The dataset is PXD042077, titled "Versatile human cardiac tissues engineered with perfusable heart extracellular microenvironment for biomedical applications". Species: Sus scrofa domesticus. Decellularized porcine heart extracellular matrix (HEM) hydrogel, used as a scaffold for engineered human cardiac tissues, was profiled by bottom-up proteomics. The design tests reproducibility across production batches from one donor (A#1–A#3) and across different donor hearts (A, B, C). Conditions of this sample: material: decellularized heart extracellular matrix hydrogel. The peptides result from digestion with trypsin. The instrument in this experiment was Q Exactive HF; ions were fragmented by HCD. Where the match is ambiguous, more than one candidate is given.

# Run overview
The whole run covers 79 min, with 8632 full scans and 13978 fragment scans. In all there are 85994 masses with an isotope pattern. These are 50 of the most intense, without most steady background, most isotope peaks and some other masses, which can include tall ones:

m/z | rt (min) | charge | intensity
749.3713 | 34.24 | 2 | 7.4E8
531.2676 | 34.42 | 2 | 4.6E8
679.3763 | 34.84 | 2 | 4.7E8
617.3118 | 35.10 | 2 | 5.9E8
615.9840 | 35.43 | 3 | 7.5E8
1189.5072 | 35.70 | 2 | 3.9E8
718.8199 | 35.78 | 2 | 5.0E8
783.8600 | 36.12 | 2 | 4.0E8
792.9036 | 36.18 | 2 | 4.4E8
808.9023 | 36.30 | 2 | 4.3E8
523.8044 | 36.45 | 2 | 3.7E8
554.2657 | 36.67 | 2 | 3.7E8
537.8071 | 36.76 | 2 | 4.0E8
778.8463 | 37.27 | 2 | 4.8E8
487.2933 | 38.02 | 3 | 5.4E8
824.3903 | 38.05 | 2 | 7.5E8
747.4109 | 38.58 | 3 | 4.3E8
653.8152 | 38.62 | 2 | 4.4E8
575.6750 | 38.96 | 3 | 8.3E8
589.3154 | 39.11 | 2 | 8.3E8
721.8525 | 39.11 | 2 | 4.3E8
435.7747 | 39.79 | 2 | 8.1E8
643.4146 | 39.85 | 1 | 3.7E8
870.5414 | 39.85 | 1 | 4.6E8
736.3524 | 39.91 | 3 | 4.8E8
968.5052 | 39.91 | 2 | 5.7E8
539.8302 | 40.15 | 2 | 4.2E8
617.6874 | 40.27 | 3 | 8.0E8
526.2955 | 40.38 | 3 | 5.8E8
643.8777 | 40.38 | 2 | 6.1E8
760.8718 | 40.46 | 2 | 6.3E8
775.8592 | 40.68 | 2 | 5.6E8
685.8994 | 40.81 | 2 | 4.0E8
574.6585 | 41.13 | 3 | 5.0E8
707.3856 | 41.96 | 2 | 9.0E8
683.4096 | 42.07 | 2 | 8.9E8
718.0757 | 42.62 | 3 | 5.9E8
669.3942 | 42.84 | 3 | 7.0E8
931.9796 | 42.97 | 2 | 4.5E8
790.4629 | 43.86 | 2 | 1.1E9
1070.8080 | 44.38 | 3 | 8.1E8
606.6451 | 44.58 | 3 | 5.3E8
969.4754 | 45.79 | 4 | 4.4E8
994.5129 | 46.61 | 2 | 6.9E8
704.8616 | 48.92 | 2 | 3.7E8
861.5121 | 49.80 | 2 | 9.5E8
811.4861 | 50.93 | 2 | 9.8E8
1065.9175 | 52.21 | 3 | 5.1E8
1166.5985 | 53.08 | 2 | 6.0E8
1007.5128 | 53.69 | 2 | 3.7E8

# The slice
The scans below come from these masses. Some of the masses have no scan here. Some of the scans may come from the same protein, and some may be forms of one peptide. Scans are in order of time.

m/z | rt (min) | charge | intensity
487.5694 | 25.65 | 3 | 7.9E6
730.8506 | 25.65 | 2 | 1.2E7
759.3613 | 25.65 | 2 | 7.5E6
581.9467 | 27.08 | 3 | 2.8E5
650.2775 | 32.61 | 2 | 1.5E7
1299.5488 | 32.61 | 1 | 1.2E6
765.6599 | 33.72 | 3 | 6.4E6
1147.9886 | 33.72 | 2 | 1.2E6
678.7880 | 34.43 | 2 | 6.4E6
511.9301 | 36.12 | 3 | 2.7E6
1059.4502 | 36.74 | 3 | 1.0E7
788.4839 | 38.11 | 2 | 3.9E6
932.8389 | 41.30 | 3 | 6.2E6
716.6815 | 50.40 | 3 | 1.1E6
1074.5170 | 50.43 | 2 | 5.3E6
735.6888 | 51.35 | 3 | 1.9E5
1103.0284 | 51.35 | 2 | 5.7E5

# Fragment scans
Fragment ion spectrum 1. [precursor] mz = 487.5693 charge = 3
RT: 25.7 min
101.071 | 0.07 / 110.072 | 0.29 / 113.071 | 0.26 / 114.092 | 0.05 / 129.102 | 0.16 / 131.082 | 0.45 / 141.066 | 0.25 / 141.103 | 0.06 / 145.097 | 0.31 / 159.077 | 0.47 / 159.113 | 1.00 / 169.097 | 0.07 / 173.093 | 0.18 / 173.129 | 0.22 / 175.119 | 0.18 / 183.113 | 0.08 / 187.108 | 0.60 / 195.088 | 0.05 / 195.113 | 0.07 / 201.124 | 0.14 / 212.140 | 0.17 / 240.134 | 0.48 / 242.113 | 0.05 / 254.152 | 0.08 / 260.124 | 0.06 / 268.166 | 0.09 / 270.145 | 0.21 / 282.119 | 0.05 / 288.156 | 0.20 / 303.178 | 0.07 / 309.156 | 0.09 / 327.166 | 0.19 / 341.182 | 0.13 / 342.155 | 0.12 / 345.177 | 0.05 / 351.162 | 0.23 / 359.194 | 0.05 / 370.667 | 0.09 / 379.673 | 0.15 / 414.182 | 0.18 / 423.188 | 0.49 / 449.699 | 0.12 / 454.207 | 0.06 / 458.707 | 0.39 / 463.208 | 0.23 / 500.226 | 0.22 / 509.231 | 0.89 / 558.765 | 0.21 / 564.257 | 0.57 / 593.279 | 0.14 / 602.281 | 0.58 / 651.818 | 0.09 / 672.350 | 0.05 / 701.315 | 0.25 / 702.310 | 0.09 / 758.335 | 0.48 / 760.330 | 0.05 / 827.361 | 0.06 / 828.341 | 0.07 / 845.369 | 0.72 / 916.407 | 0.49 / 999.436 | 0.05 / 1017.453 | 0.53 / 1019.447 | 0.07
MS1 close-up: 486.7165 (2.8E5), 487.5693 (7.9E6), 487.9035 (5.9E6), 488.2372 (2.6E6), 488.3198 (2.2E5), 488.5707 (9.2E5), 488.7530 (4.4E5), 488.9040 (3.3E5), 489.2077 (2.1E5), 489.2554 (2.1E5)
What each peak is: 101.07 imm Q; 110.07 imm H; 131.08 a2; 141.07 b2-H2O; 145.10 internal TA-CO; 159.08 b2; 159.11 internal VS-CO; 169.10 internal VS-H2O; 173.09 internal TA; 173.13 internal TV-CO; 175.12 y1; 183.11 internal TV-H2O; 187.11 internal VS; 195.09 internal GH; 201.12 internal TV; 240.13 b3-H2O; 242.11 internal TAS-H2O; 260.12 internal TAS; 270.15 internal TVS-H2O; 282.12 internal SGH; 288.16 internal TVS; 303.18 y2; 327.17 b4-H2O; 342.16 y5-H2O++; 345.18 b4; 351.16 y5++; 359.19 internal SVTA; 370.67 y6-H2O++; 379.67 y6++; 414.18 y7-H2O++; 423.19 y7++; 449.70 y8-H2O++; 458.71 y8++; 463.21 y3; 500.23 y9-H2O++; 509.23 y9++; 558.77 y10++; 564.26 y4; 593.28 y11-H2O++; 602.28 y11++; 651.82 y12++; 701.32 y5; 758.34 y6; 827.36 y7-H2O; 828.34 y7-NH3; 845.37 y7; 916.41 y8; 999.44 y9-H2O; 1017.45 y9
First choice: GTVSVTASGHTC(+57.02)QR (high)
Source protein: Plasminogen (PLG, P06867)

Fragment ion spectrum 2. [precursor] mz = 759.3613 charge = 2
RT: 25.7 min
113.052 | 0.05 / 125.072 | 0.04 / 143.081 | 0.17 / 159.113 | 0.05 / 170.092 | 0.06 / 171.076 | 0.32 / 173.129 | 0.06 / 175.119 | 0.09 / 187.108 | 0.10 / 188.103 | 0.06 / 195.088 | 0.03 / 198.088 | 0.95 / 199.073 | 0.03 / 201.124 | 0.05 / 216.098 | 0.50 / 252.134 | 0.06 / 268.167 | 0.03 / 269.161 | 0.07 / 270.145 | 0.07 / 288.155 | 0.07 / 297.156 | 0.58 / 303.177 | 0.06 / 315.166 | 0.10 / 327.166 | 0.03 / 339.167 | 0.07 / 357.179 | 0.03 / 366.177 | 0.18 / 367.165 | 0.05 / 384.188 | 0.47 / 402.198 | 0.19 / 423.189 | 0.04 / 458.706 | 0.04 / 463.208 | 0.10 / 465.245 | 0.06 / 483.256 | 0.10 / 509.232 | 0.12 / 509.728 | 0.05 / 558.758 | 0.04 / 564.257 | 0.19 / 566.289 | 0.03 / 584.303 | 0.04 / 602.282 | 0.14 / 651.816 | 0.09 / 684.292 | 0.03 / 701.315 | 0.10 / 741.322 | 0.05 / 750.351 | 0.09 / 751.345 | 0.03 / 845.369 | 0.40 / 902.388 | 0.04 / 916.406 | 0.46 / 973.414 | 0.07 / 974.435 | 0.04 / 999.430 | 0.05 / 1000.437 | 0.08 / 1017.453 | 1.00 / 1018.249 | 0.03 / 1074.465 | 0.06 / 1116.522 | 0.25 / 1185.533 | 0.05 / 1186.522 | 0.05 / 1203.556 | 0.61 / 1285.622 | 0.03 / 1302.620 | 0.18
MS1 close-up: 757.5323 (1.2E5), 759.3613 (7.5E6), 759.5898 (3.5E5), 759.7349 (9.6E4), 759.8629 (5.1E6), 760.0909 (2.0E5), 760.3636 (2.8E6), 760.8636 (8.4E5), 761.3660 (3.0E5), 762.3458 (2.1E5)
Against scan 1, the neutral mass is about 57.02 Da heavier. Shared peaks include that scan's y7, y7++, y8, y8++, y9, y9++, y11++ and y12++. Moved by the same mass: scan 1's b2 to 216.10, b4 to 402.20.
What each peak is: 159.11 internal VS-CO; 173.13 internal TV-CO; 175.12 y1; 187.11 internal VS; 188.10 a2; 195.09 internal GH; 198.09 b2-H2O; 201.12 internal TV; 216.10 b2; 270.15 internal TVS-H2O; 288.16 internal TVS; 297.16 b3-H2O; 303.18 y2; 315.17 b3; 384.19 b4-H2O; 402.20 b4; 423.19 y7++; 458.71 y8++; 463.21 y3; 483.26 b5-H2O; 509.23 y9++; 564.26 y4; 584.30 b6-H2O; 602.28 y11++; 651.82 y12++; 684.29 y5-NH3; 701.32 y5; 750.35 prec-H2O++; 845.37 y7; 916.41 y8; 1000.44 y9-NH3; 1017.45 y9; 1116.52 y10; 1185.53 y11-H2O; 1186.52 y11-NH3; 1203.56 y11; 1302.62 y12
First choice: (+57.02)-GTVSVTASGHTC(+57.02)QR (medium)
Source protein: Plasminogen (PLG, P06867), if the peptide is right

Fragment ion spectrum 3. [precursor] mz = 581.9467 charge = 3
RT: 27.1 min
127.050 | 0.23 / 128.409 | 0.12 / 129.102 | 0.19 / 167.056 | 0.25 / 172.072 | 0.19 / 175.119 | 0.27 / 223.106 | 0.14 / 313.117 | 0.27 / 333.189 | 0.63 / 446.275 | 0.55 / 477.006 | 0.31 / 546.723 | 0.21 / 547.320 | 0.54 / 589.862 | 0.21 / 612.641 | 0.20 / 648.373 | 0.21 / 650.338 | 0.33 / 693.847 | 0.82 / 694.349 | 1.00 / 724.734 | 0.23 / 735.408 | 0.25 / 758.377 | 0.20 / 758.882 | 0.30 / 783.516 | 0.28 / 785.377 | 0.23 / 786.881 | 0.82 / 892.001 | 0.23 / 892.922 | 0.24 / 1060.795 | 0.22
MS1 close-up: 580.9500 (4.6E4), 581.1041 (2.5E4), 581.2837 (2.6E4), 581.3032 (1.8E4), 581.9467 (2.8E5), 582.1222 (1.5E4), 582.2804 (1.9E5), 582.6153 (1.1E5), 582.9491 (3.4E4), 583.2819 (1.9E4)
What each peak is: 172.07 b2; 175.12 y1; 333.19 y3; 446.28 y4; 547.32 y5; 648.37 y6; 650.34 y12++; 693.85 y13++; 694.35 y13++ isotope; 735.41 y7; 758.38 y14++; 758.88 y14++ isotope; 786.88 y15++
First choice: GNGESYRGTSSTTITGR (high)
Source protein: Plasminogen (PLG, P06867)

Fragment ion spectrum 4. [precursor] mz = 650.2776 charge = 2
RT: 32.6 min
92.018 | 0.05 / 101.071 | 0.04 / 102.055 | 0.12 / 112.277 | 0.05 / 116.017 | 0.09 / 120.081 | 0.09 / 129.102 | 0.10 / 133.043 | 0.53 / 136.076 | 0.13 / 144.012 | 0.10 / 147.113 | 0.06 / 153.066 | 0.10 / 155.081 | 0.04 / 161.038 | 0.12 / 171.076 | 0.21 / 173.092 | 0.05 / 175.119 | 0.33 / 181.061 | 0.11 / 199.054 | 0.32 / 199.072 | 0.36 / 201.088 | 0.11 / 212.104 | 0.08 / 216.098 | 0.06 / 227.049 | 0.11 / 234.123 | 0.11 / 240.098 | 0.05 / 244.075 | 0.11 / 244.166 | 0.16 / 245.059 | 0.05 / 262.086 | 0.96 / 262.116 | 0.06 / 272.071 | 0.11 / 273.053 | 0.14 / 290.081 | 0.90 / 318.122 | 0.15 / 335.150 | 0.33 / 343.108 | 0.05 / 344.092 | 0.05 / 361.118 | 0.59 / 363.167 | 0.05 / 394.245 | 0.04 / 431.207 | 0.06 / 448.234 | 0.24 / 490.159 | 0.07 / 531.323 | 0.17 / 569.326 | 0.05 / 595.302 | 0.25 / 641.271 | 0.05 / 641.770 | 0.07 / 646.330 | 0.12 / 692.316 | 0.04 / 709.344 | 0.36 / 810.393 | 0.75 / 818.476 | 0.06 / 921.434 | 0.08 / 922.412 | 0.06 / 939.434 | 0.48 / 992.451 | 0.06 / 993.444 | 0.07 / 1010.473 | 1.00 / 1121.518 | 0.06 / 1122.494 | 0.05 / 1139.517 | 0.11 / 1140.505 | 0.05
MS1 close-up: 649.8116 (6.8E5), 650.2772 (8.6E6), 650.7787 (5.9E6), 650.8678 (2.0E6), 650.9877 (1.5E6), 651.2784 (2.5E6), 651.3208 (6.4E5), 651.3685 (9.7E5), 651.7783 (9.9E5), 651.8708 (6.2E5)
What each peak is: 102.06 imm E; 120.08 imm F; 133.04 a1; 173.09 internal EA-CO; 175.12 y1; 201.09 internal EA; 216.10 internal TN; 262.09 a2; 272.07 b2-H2O; 290.08 b2; 318.12 y2-NH3; 335.15 y2; 343.11 b3-H2O; 361.12 b3; 363.17 internal TNF; 431.21 y3-NH3; 448.23 y3; 490.16 b4; 595.30 y4; 641.27 prec-H2O++; 641.77 prec-NH3++; 692.32 y5-NH3; 709.34 y5; 810.39 y6; 922.41 y7-NH3; 939.43 y7; 993.44 y8-NH3; 1010.47 y8; 1122.49 y9-NH3; 1139.52 y9
First choice: C(+57.02)EAETNFIC(+57.02)R (high)
Source protein: Plasminogen (PLG, P06867)

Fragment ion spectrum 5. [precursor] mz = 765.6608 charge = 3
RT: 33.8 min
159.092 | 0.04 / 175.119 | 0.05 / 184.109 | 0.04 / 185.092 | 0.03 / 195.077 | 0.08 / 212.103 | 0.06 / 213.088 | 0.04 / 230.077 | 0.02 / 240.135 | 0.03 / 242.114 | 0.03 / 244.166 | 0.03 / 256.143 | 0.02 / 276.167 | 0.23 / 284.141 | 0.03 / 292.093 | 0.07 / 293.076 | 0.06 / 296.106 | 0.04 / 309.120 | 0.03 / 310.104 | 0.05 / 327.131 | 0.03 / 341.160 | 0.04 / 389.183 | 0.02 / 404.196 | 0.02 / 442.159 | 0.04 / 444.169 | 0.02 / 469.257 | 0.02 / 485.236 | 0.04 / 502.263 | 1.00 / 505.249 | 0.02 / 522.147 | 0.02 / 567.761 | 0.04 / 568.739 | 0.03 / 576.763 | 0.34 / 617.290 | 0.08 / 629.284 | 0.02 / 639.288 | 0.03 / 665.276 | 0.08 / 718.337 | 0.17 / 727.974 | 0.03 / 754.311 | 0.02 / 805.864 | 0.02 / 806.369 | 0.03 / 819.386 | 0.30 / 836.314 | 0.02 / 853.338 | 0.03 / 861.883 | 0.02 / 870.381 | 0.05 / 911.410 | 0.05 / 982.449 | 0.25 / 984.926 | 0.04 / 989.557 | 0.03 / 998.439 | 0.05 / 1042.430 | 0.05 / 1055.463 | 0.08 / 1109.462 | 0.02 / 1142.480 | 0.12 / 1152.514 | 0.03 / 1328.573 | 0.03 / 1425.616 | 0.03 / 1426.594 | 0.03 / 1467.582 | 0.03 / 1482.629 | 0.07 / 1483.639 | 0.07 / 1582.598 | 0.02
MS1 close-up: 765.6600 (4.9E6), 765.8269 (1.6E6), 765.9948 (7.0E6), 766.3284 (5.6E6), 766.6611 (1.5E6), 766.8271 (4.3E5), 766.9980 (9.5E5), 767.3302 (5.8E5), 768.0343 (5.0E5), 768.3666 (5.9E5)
What each peak is: 159.09 imm W; 175.12 y1; 184.11 a2; 185.09 internal PD-CO; 195.08 b2-NH3; 212.10 b2; 213.09 internal PD; 230.08 internal DN; 256.14 internal PW-CO; 276.17 y2; 284.14 internal PW; 309.12 b3-H2O; 310.10 b3-NH3; 327.13 b3; 341.16 internal GPW; 442.16 internal PDND; 444.17 internal PWC(+57.02); 469.26 internal KGPW; 485.24 y4-NH3; 502.26 y4; 568.74 b10-NH3++; 617.29 y5; 718.34 y6; 805.86 y13++; 806.37 y13++ isotope; 819.39 y7; 853.34 b8-NH3; 861.88 y14-NH3++; 870.38 y14++; 982.45 y8; 984.93 y16++; 1042.43 y17++; 1142.48 y9; 1425.62 y11; 1482.63 y12; 1483.64 y12 isotope
First choice: NPDNDEKGPWC(+57.02)YTTDPETR (high)
Source protein: Plasminogen (PLG, P06867)

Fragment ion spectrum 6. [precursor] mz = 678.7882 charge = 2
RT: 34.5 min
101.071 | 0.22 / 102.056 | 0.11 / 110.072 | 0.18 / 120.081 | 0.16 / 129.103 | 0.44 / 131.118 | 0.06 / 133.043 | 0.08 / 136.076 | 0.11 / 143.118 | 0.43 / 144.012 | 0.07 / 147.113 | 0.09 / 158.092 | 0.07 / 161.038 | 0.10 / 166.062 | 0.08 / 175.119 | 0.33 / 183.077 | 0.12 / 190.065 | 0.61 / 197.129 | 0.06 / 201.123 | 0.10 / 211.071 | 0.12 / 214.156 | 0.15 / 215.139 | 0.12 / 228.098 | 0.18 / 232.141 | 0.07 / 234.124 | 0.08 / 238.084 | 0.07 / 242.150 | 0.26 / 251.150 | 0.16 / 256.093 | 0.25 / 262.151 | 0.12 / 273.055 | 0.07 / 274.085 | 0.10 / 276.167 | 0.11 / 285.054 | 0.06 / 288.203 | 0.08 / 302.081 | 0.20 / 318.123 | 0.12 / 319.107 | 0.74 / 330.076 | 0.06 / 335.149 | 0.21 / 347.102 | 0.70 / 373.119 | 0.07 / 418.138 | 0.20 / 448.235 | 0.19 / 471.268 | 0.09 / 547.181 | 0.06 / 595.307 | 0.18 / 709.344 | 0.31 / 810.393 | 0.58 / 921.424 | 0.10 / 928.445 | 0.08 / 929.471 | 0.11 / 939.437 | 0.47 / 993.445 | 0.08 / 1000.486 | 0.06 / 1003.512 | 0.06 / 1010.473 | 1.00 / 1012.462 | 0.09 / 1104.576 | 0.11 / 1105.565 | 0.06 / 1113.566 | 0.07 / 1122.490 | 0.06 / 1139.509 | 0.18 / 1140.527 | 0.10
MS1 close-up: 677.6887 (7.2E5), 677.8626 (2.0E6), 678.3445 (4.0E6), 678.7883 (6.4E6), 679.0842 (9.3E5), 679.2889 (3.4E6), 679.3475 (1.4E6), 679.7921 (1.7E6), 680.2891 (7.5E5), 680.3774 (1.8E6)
Against scan 4, this peptide measures about 57.02 Da heavier. Recurring here: scan 4's y2, y3, y4, y5, y6, y7, y8 and y9. Moved by the same mass: scan 4's b2 to 347.10, b3 to 418.14, b4 to 547.18.
What each peak is: 102.06 imm E; 120.08 imm F; 133.04 imm C(cam); 158.09 y1-NH3; 175.12 y1; 190.07 a1; 318.12 y2-NH3; 319.11 a2; 335.15 y2; 347.10 b2; 418.14 b3; 448.24 y3; 547.18 b4; 595.31 y4; 709.34 y5; 810.39 y6; 921.42 y7-H2O; 939.44 y7; 993.45 y8-NH3; 1010.47 y8; 1122.49 y9-NH3; 1139.51 y9
First choice: (+57.02)-C(+57.02)EAETNFIC(+57.02)R (medium)
Source protein: Plasminogen (PLG, P06867), if the peptide is right

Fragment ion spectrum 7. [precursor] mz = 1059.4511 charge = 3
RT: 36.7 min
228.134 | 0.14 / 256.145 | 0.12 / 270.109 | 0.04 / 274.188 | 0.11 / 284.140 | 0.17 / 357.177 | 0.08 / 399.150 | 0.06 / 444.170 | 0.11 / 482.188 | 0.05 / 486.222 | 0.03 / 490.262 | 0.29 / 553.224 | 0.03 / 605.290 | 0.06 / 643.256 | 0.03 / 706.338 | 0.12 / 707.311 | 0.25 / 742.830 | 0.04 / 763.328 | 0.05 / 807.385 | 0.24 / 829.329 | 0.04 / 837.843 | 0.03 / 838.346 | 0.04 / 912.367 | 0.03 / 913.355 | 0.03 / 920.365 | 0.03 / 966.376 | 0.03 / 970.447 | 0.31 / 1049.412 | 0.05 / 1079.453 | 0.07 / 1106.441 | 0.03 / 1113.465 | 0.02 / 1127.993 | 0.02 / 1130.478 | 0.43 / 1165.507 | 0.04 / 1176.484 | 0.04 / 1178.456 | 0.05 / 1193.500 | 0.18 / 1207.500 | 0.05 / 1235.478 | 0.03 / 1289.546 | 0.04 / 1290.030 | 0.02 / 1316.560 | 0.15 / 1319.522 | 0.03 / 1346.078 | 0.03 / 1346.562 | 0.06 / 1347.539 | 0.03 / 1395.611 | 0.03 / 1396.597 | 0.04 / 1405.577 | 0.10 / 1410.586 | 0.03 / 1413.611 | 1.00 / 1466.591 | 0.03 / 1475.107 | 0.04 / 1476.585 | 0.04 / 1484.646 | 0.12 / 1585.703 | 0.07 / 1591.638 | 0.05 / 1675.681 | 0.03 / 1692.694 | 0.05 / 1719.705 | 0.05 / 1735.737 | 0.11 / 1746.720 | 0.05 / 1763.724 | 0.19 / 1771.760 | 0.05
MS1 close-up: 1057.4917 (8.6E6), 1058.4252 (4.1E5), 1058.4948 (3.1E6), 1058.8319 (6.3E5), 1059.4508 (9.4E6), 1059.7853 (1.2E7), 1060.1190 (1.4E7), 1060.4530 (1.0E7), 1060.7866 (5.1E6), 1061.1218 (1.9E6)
What each peak is: 228.13 b2; 256.15 internal PW-CO; 270.11 internal PDG; 274.19 y2; 284.14 internal PW; 357.18 b3; 399.15 internal PDGE; 444.17 internal PWC(+57.02); 486.22 b4; 490.26 y4; 605.29 y5; 706.34 y6; 707.31 y11++; 742.83 y12++; 763.33 b6; 807.39 y7; 837.84 b14-H2O++; 838.35 b14-H2O++ isotope; 970.45 y8; 1079.45 b8; 1130.48 y9; 1165.51 a9; 1176.48 b9-NH3; 1193.50 b9; 1207.50 y20++; 1316.56 y10; 1395.61 y11-H2O; 1396.60 y11-NH3; 1405.58 b11; 1410.59 y23++; 1413.61 y11; 1466.59 y24-NH3++; 1475.11 y24++; 1484.65 y12; 1585.70 y13; 1591.64 b13; 1675.68 b14-NH3; 1692.69 b14; 1735.74 a15; 1763.72 b15; 1771.76 y15
First choice: NLEENYC(+57.02)RNPDGETAPWC(+57.02)YTTDSEVR (high)
Source protein: Plasminogen (PLG, P06867)

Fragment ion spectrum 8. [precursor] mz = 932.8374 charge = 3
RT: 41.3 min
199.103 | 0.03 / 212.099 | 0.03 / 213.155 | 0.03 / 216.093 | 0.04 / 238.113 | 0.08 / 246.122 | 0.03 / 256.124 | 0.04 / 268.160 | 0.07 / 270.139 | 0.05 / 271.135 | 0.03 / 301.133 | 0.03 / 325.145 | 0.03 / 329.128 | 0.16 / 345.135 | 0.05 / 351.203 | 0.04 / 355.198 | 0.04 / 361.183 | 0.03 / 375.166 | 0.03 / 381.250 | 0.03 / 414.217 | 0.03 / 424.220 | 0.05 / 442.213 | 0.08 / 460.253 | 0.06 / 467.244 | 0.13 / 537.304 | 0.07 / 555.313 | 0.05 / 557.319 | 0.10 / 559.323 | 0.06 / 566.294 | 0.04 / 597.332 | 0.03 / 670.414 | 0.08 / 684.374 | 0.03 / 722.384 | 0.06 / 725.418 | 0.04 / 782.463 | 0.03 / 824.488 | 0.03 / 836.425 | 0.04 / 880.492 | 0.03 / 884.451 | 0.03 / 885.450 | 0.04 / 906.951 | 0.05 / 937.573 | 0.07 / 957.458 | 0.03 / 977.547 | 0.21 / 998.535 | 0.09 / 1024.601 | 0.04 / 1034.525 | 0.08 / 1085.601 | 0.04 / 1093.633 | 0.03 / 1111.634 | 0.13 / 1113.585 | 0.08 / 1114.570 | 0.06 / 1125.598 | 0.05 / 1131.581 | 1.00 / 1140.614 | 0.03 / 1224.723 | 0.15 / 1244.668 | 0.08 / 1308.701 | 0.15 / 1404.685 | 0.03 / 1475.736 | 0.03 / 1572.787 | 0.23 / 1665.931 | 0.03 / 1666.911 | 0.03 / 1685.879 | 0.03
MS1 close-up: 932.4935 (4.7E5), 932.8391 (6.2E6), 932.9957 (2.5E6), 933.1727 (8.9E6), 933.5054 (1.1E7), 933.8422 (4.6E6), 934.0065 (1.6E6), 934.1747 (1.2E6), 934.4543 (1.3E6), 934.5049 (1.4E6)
What each peak is: 329.13 internal PAC(+57.02); 355.20 internal SPAV; 361.18 y3; 375.17 internal PNY; 381.25 internal PAVI; 442.21 internal IPAC(+57.02); 460.25 y4; 467.24 y8++; 537.30 b6-H2O; 555.31 b6; 559.32 y5; 566.29 y10++; 722.38 y6; 836.43 y7; 884.45 y16-NH3++; 1034.53 y9; 1093.63 b11-H2O; 1111.63 b11; 1131.58 y10; 1224.72 b12; 1244.67 y11; 1404.69 y12; 1475.74 y13; 1572.79 y14; 1665.93 b16; 1685.88 y15
First choice: LSSPAVITDKVIPAC(+57.02)LPTPNYVVADR (high)
Source protein: a variant or close relative of Plasminogen (PLG, P06867)

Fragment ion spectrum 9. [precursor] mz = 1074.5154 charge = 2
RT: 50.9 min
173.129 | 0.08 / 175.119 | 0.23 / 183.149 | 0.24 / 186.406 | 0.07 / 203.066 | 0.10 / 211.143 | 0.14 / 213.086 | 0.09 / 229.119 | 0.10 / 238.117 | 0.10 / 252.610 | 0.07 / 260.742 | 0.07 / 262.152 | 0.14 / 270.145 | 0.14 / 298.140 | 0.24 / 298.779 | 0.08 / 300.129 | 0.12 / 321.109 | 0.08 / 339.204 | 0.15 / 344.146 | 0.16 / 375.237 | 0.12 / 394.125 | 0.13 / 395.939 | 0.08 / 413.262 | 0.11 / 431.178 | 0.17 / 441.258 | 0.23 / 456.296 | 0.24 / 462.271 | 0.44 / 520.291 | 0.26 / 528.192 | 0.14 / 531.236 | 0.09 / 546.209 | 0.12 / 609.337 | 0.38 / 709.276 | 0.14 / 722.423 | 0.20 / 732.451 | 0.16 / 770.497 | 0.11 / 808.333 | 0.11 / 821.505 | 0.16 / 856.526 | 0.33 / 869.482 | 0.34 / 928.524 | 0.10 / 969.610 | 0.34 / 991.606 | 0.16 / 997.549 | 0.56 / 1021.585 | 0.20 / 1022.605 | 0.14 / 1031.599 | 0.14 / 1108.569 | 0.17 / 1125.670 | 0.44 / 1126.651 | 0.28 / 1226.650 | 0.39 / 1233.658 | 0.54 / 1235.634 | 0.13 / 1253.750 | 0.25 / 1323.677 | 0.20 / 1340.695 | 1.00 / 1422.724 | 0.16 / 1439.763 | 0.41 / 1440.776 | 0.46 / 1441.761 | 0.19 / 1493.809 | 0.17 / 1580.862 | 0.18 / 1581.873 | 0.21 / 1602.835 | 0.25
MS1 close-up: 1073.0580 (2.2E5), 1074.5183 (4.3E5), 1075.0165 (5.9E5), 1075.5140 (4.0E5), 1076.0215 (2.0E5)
What each peak is: 175.12 y1; 203.07 b2; 229.12 internal LD; 262.15 y2; 298.14 b3-H2O; 344.15 internal LDD; 375.24 y3; 394.13 internal DDY; 431.18 b4; 462.27 y4; 528.19 b5-H2O; 546.21 b5; 609.34 y5; 709.28 b6; 722.42 y6; 808.33 b7; 869.48 y7; 997.55 y9; 1108.57 y10-NH3; 1226.65 y11; 1323.68 y12-NH3; 1340.70 y12; 1422.72 y13-NH3; 1439.76 y13; 1440.78 y13 isotope; 1602.84 y14
First choice: DSLDDYVNTQGAFLFSLSR (high)
Source protein: Plasminogen (PLG, P06867)

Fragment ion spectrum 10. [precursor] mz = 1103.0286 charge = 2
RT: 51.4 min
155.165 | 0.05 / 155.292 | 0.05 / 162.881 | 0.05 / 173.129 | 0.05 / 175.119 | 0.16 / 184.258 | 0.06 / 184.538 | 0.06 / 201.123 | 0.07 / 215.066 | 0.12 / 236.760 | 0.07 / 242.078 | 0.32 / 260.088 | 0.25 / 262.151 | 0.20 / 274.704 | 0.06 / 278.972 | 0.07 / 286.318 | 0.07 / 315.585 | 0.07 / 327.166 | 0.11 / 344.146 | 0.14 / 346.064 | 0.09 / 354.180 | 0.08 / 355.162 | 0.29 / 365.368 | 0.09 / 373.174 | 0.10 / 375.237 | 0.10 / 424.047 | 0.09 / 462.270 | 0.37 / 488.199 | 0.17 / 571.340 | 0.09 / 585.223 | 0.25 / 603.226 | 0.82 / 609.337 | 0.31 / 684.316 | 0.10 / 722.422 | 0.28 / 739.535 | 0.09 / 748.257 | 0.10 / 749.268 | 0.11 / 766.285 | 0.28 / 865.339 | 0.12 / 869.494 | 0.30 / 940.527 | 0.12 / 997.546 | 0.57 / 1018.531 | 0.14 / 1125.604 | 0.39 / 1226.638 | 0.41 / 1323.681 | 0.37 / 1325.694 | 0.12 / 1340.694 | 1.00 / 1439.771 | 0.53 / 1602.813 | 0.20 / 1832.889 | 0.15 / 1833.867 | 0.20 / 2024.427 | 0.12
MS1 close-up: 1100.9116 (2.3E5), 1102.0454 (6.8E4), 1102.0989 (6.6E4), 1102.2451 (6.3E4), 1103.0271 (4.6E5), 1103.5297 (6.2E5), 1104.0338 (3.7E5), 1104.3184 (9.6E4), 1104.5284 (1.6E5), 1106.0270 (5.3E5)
Compared with scan 9, the neutral mass is about 57.03 Da heavier. Recurring here: scan 9's y5, y6, y7, y9, y11, y12, y13 and y14. Moved by the same mass: scan 9's b2 to 260.09 (b3 here), b4 to 488.20 (b5 here), b5 to 603.23 (b6 here), b6 to 766.29 (b7 here).
What each peak is: 173.13 internal SL-CO; 175.12 y1; 201.12 internal SL; 242.08 b3-H2O; 260.09 b3; 262.15 y2; 344.15 internal LDD; 355.16 b4-H2O; 373.17 b4; 375.24 y3; 462.27 y4; 488.20 b5; 585.22 b6-H2O; 603.23 b6; 609.34 y5; 722.42 y6; 766.29 b7; 869.49 y7; 940.53 y8; 997.55 y9; 1125.60 y10; 1226.64 y11; 1323.68 y12-NH3; 1340.69 y12; 1439.77 y13; 1602.81 y14; 1832.89 y16
First choice: GDSLDDYVNTQGAFLFSLSR (high)
Source protein: Plasminogen (PLG, P06867)

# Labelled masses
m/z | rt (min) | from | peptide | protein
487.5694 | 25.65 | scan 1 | GTVSVTASGHTC(+57.02)QR | PLG
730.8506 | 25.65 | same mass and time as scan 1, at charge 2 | GTVSVTASGHTC(+57.02)QR | PLG
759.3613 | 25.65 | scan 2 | (+57.02)-GTVSVTASGHTC(+57.02)QR (uncertain) | PLG, if the peptide is right
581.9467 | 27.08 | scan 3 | GNGESYRGTSSTTITGR | PLG
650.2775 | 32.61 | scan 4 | C(+57.02)EAETNFIC(+57.02)R | PLG
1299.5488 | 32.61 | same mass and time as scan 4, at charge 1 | C(+57.02)EAETNFIC(+57.02)R | PLG
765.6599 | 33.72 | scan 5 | NPDNDEKGPWC(+57.02)YTTDPETR | PLG
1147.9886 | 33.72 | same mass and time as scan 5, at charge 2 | NPDNDEKGPWC(+57.02)YTTDPETR | PLG
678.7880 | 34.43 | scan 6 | (+57.02)-C(+57.02)EAETNFIC(+57.02)R (uncertain) | PLG, if the peptide is right
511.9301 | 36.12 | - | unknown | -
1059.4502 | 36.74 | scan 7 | NLEENYC(+57.02)RNPDGETAPWC(+57.02)YTTDSEVR | PLG
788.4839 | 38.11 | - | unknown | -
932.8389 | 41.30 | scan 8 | LSSPAVITDKVIPAC(+57.02)LPTPNYVVADR | a variant or close relative of PLG
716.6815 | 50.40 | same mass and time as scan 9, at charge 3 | DSLDDYVNTQGAFLFSLSR | PLG
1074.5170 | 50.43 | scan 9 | DSLDDYVNTQGAFLFSLSR | PLG
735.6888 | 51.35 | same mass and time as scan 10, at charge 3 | GDSLDDYVNTQGAFLFSLSR | PLG
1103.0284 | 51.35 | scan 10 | GDSLDDYVNTQGAFLFSLSR | PLG

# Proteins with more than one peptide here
- Scans 1, 3, 4, 5, 7, 8, 9 and 10: 8 peptides of Plasminogen (PLG, P06867) or of its close relatives. Scans 2 and 6 may belong here too.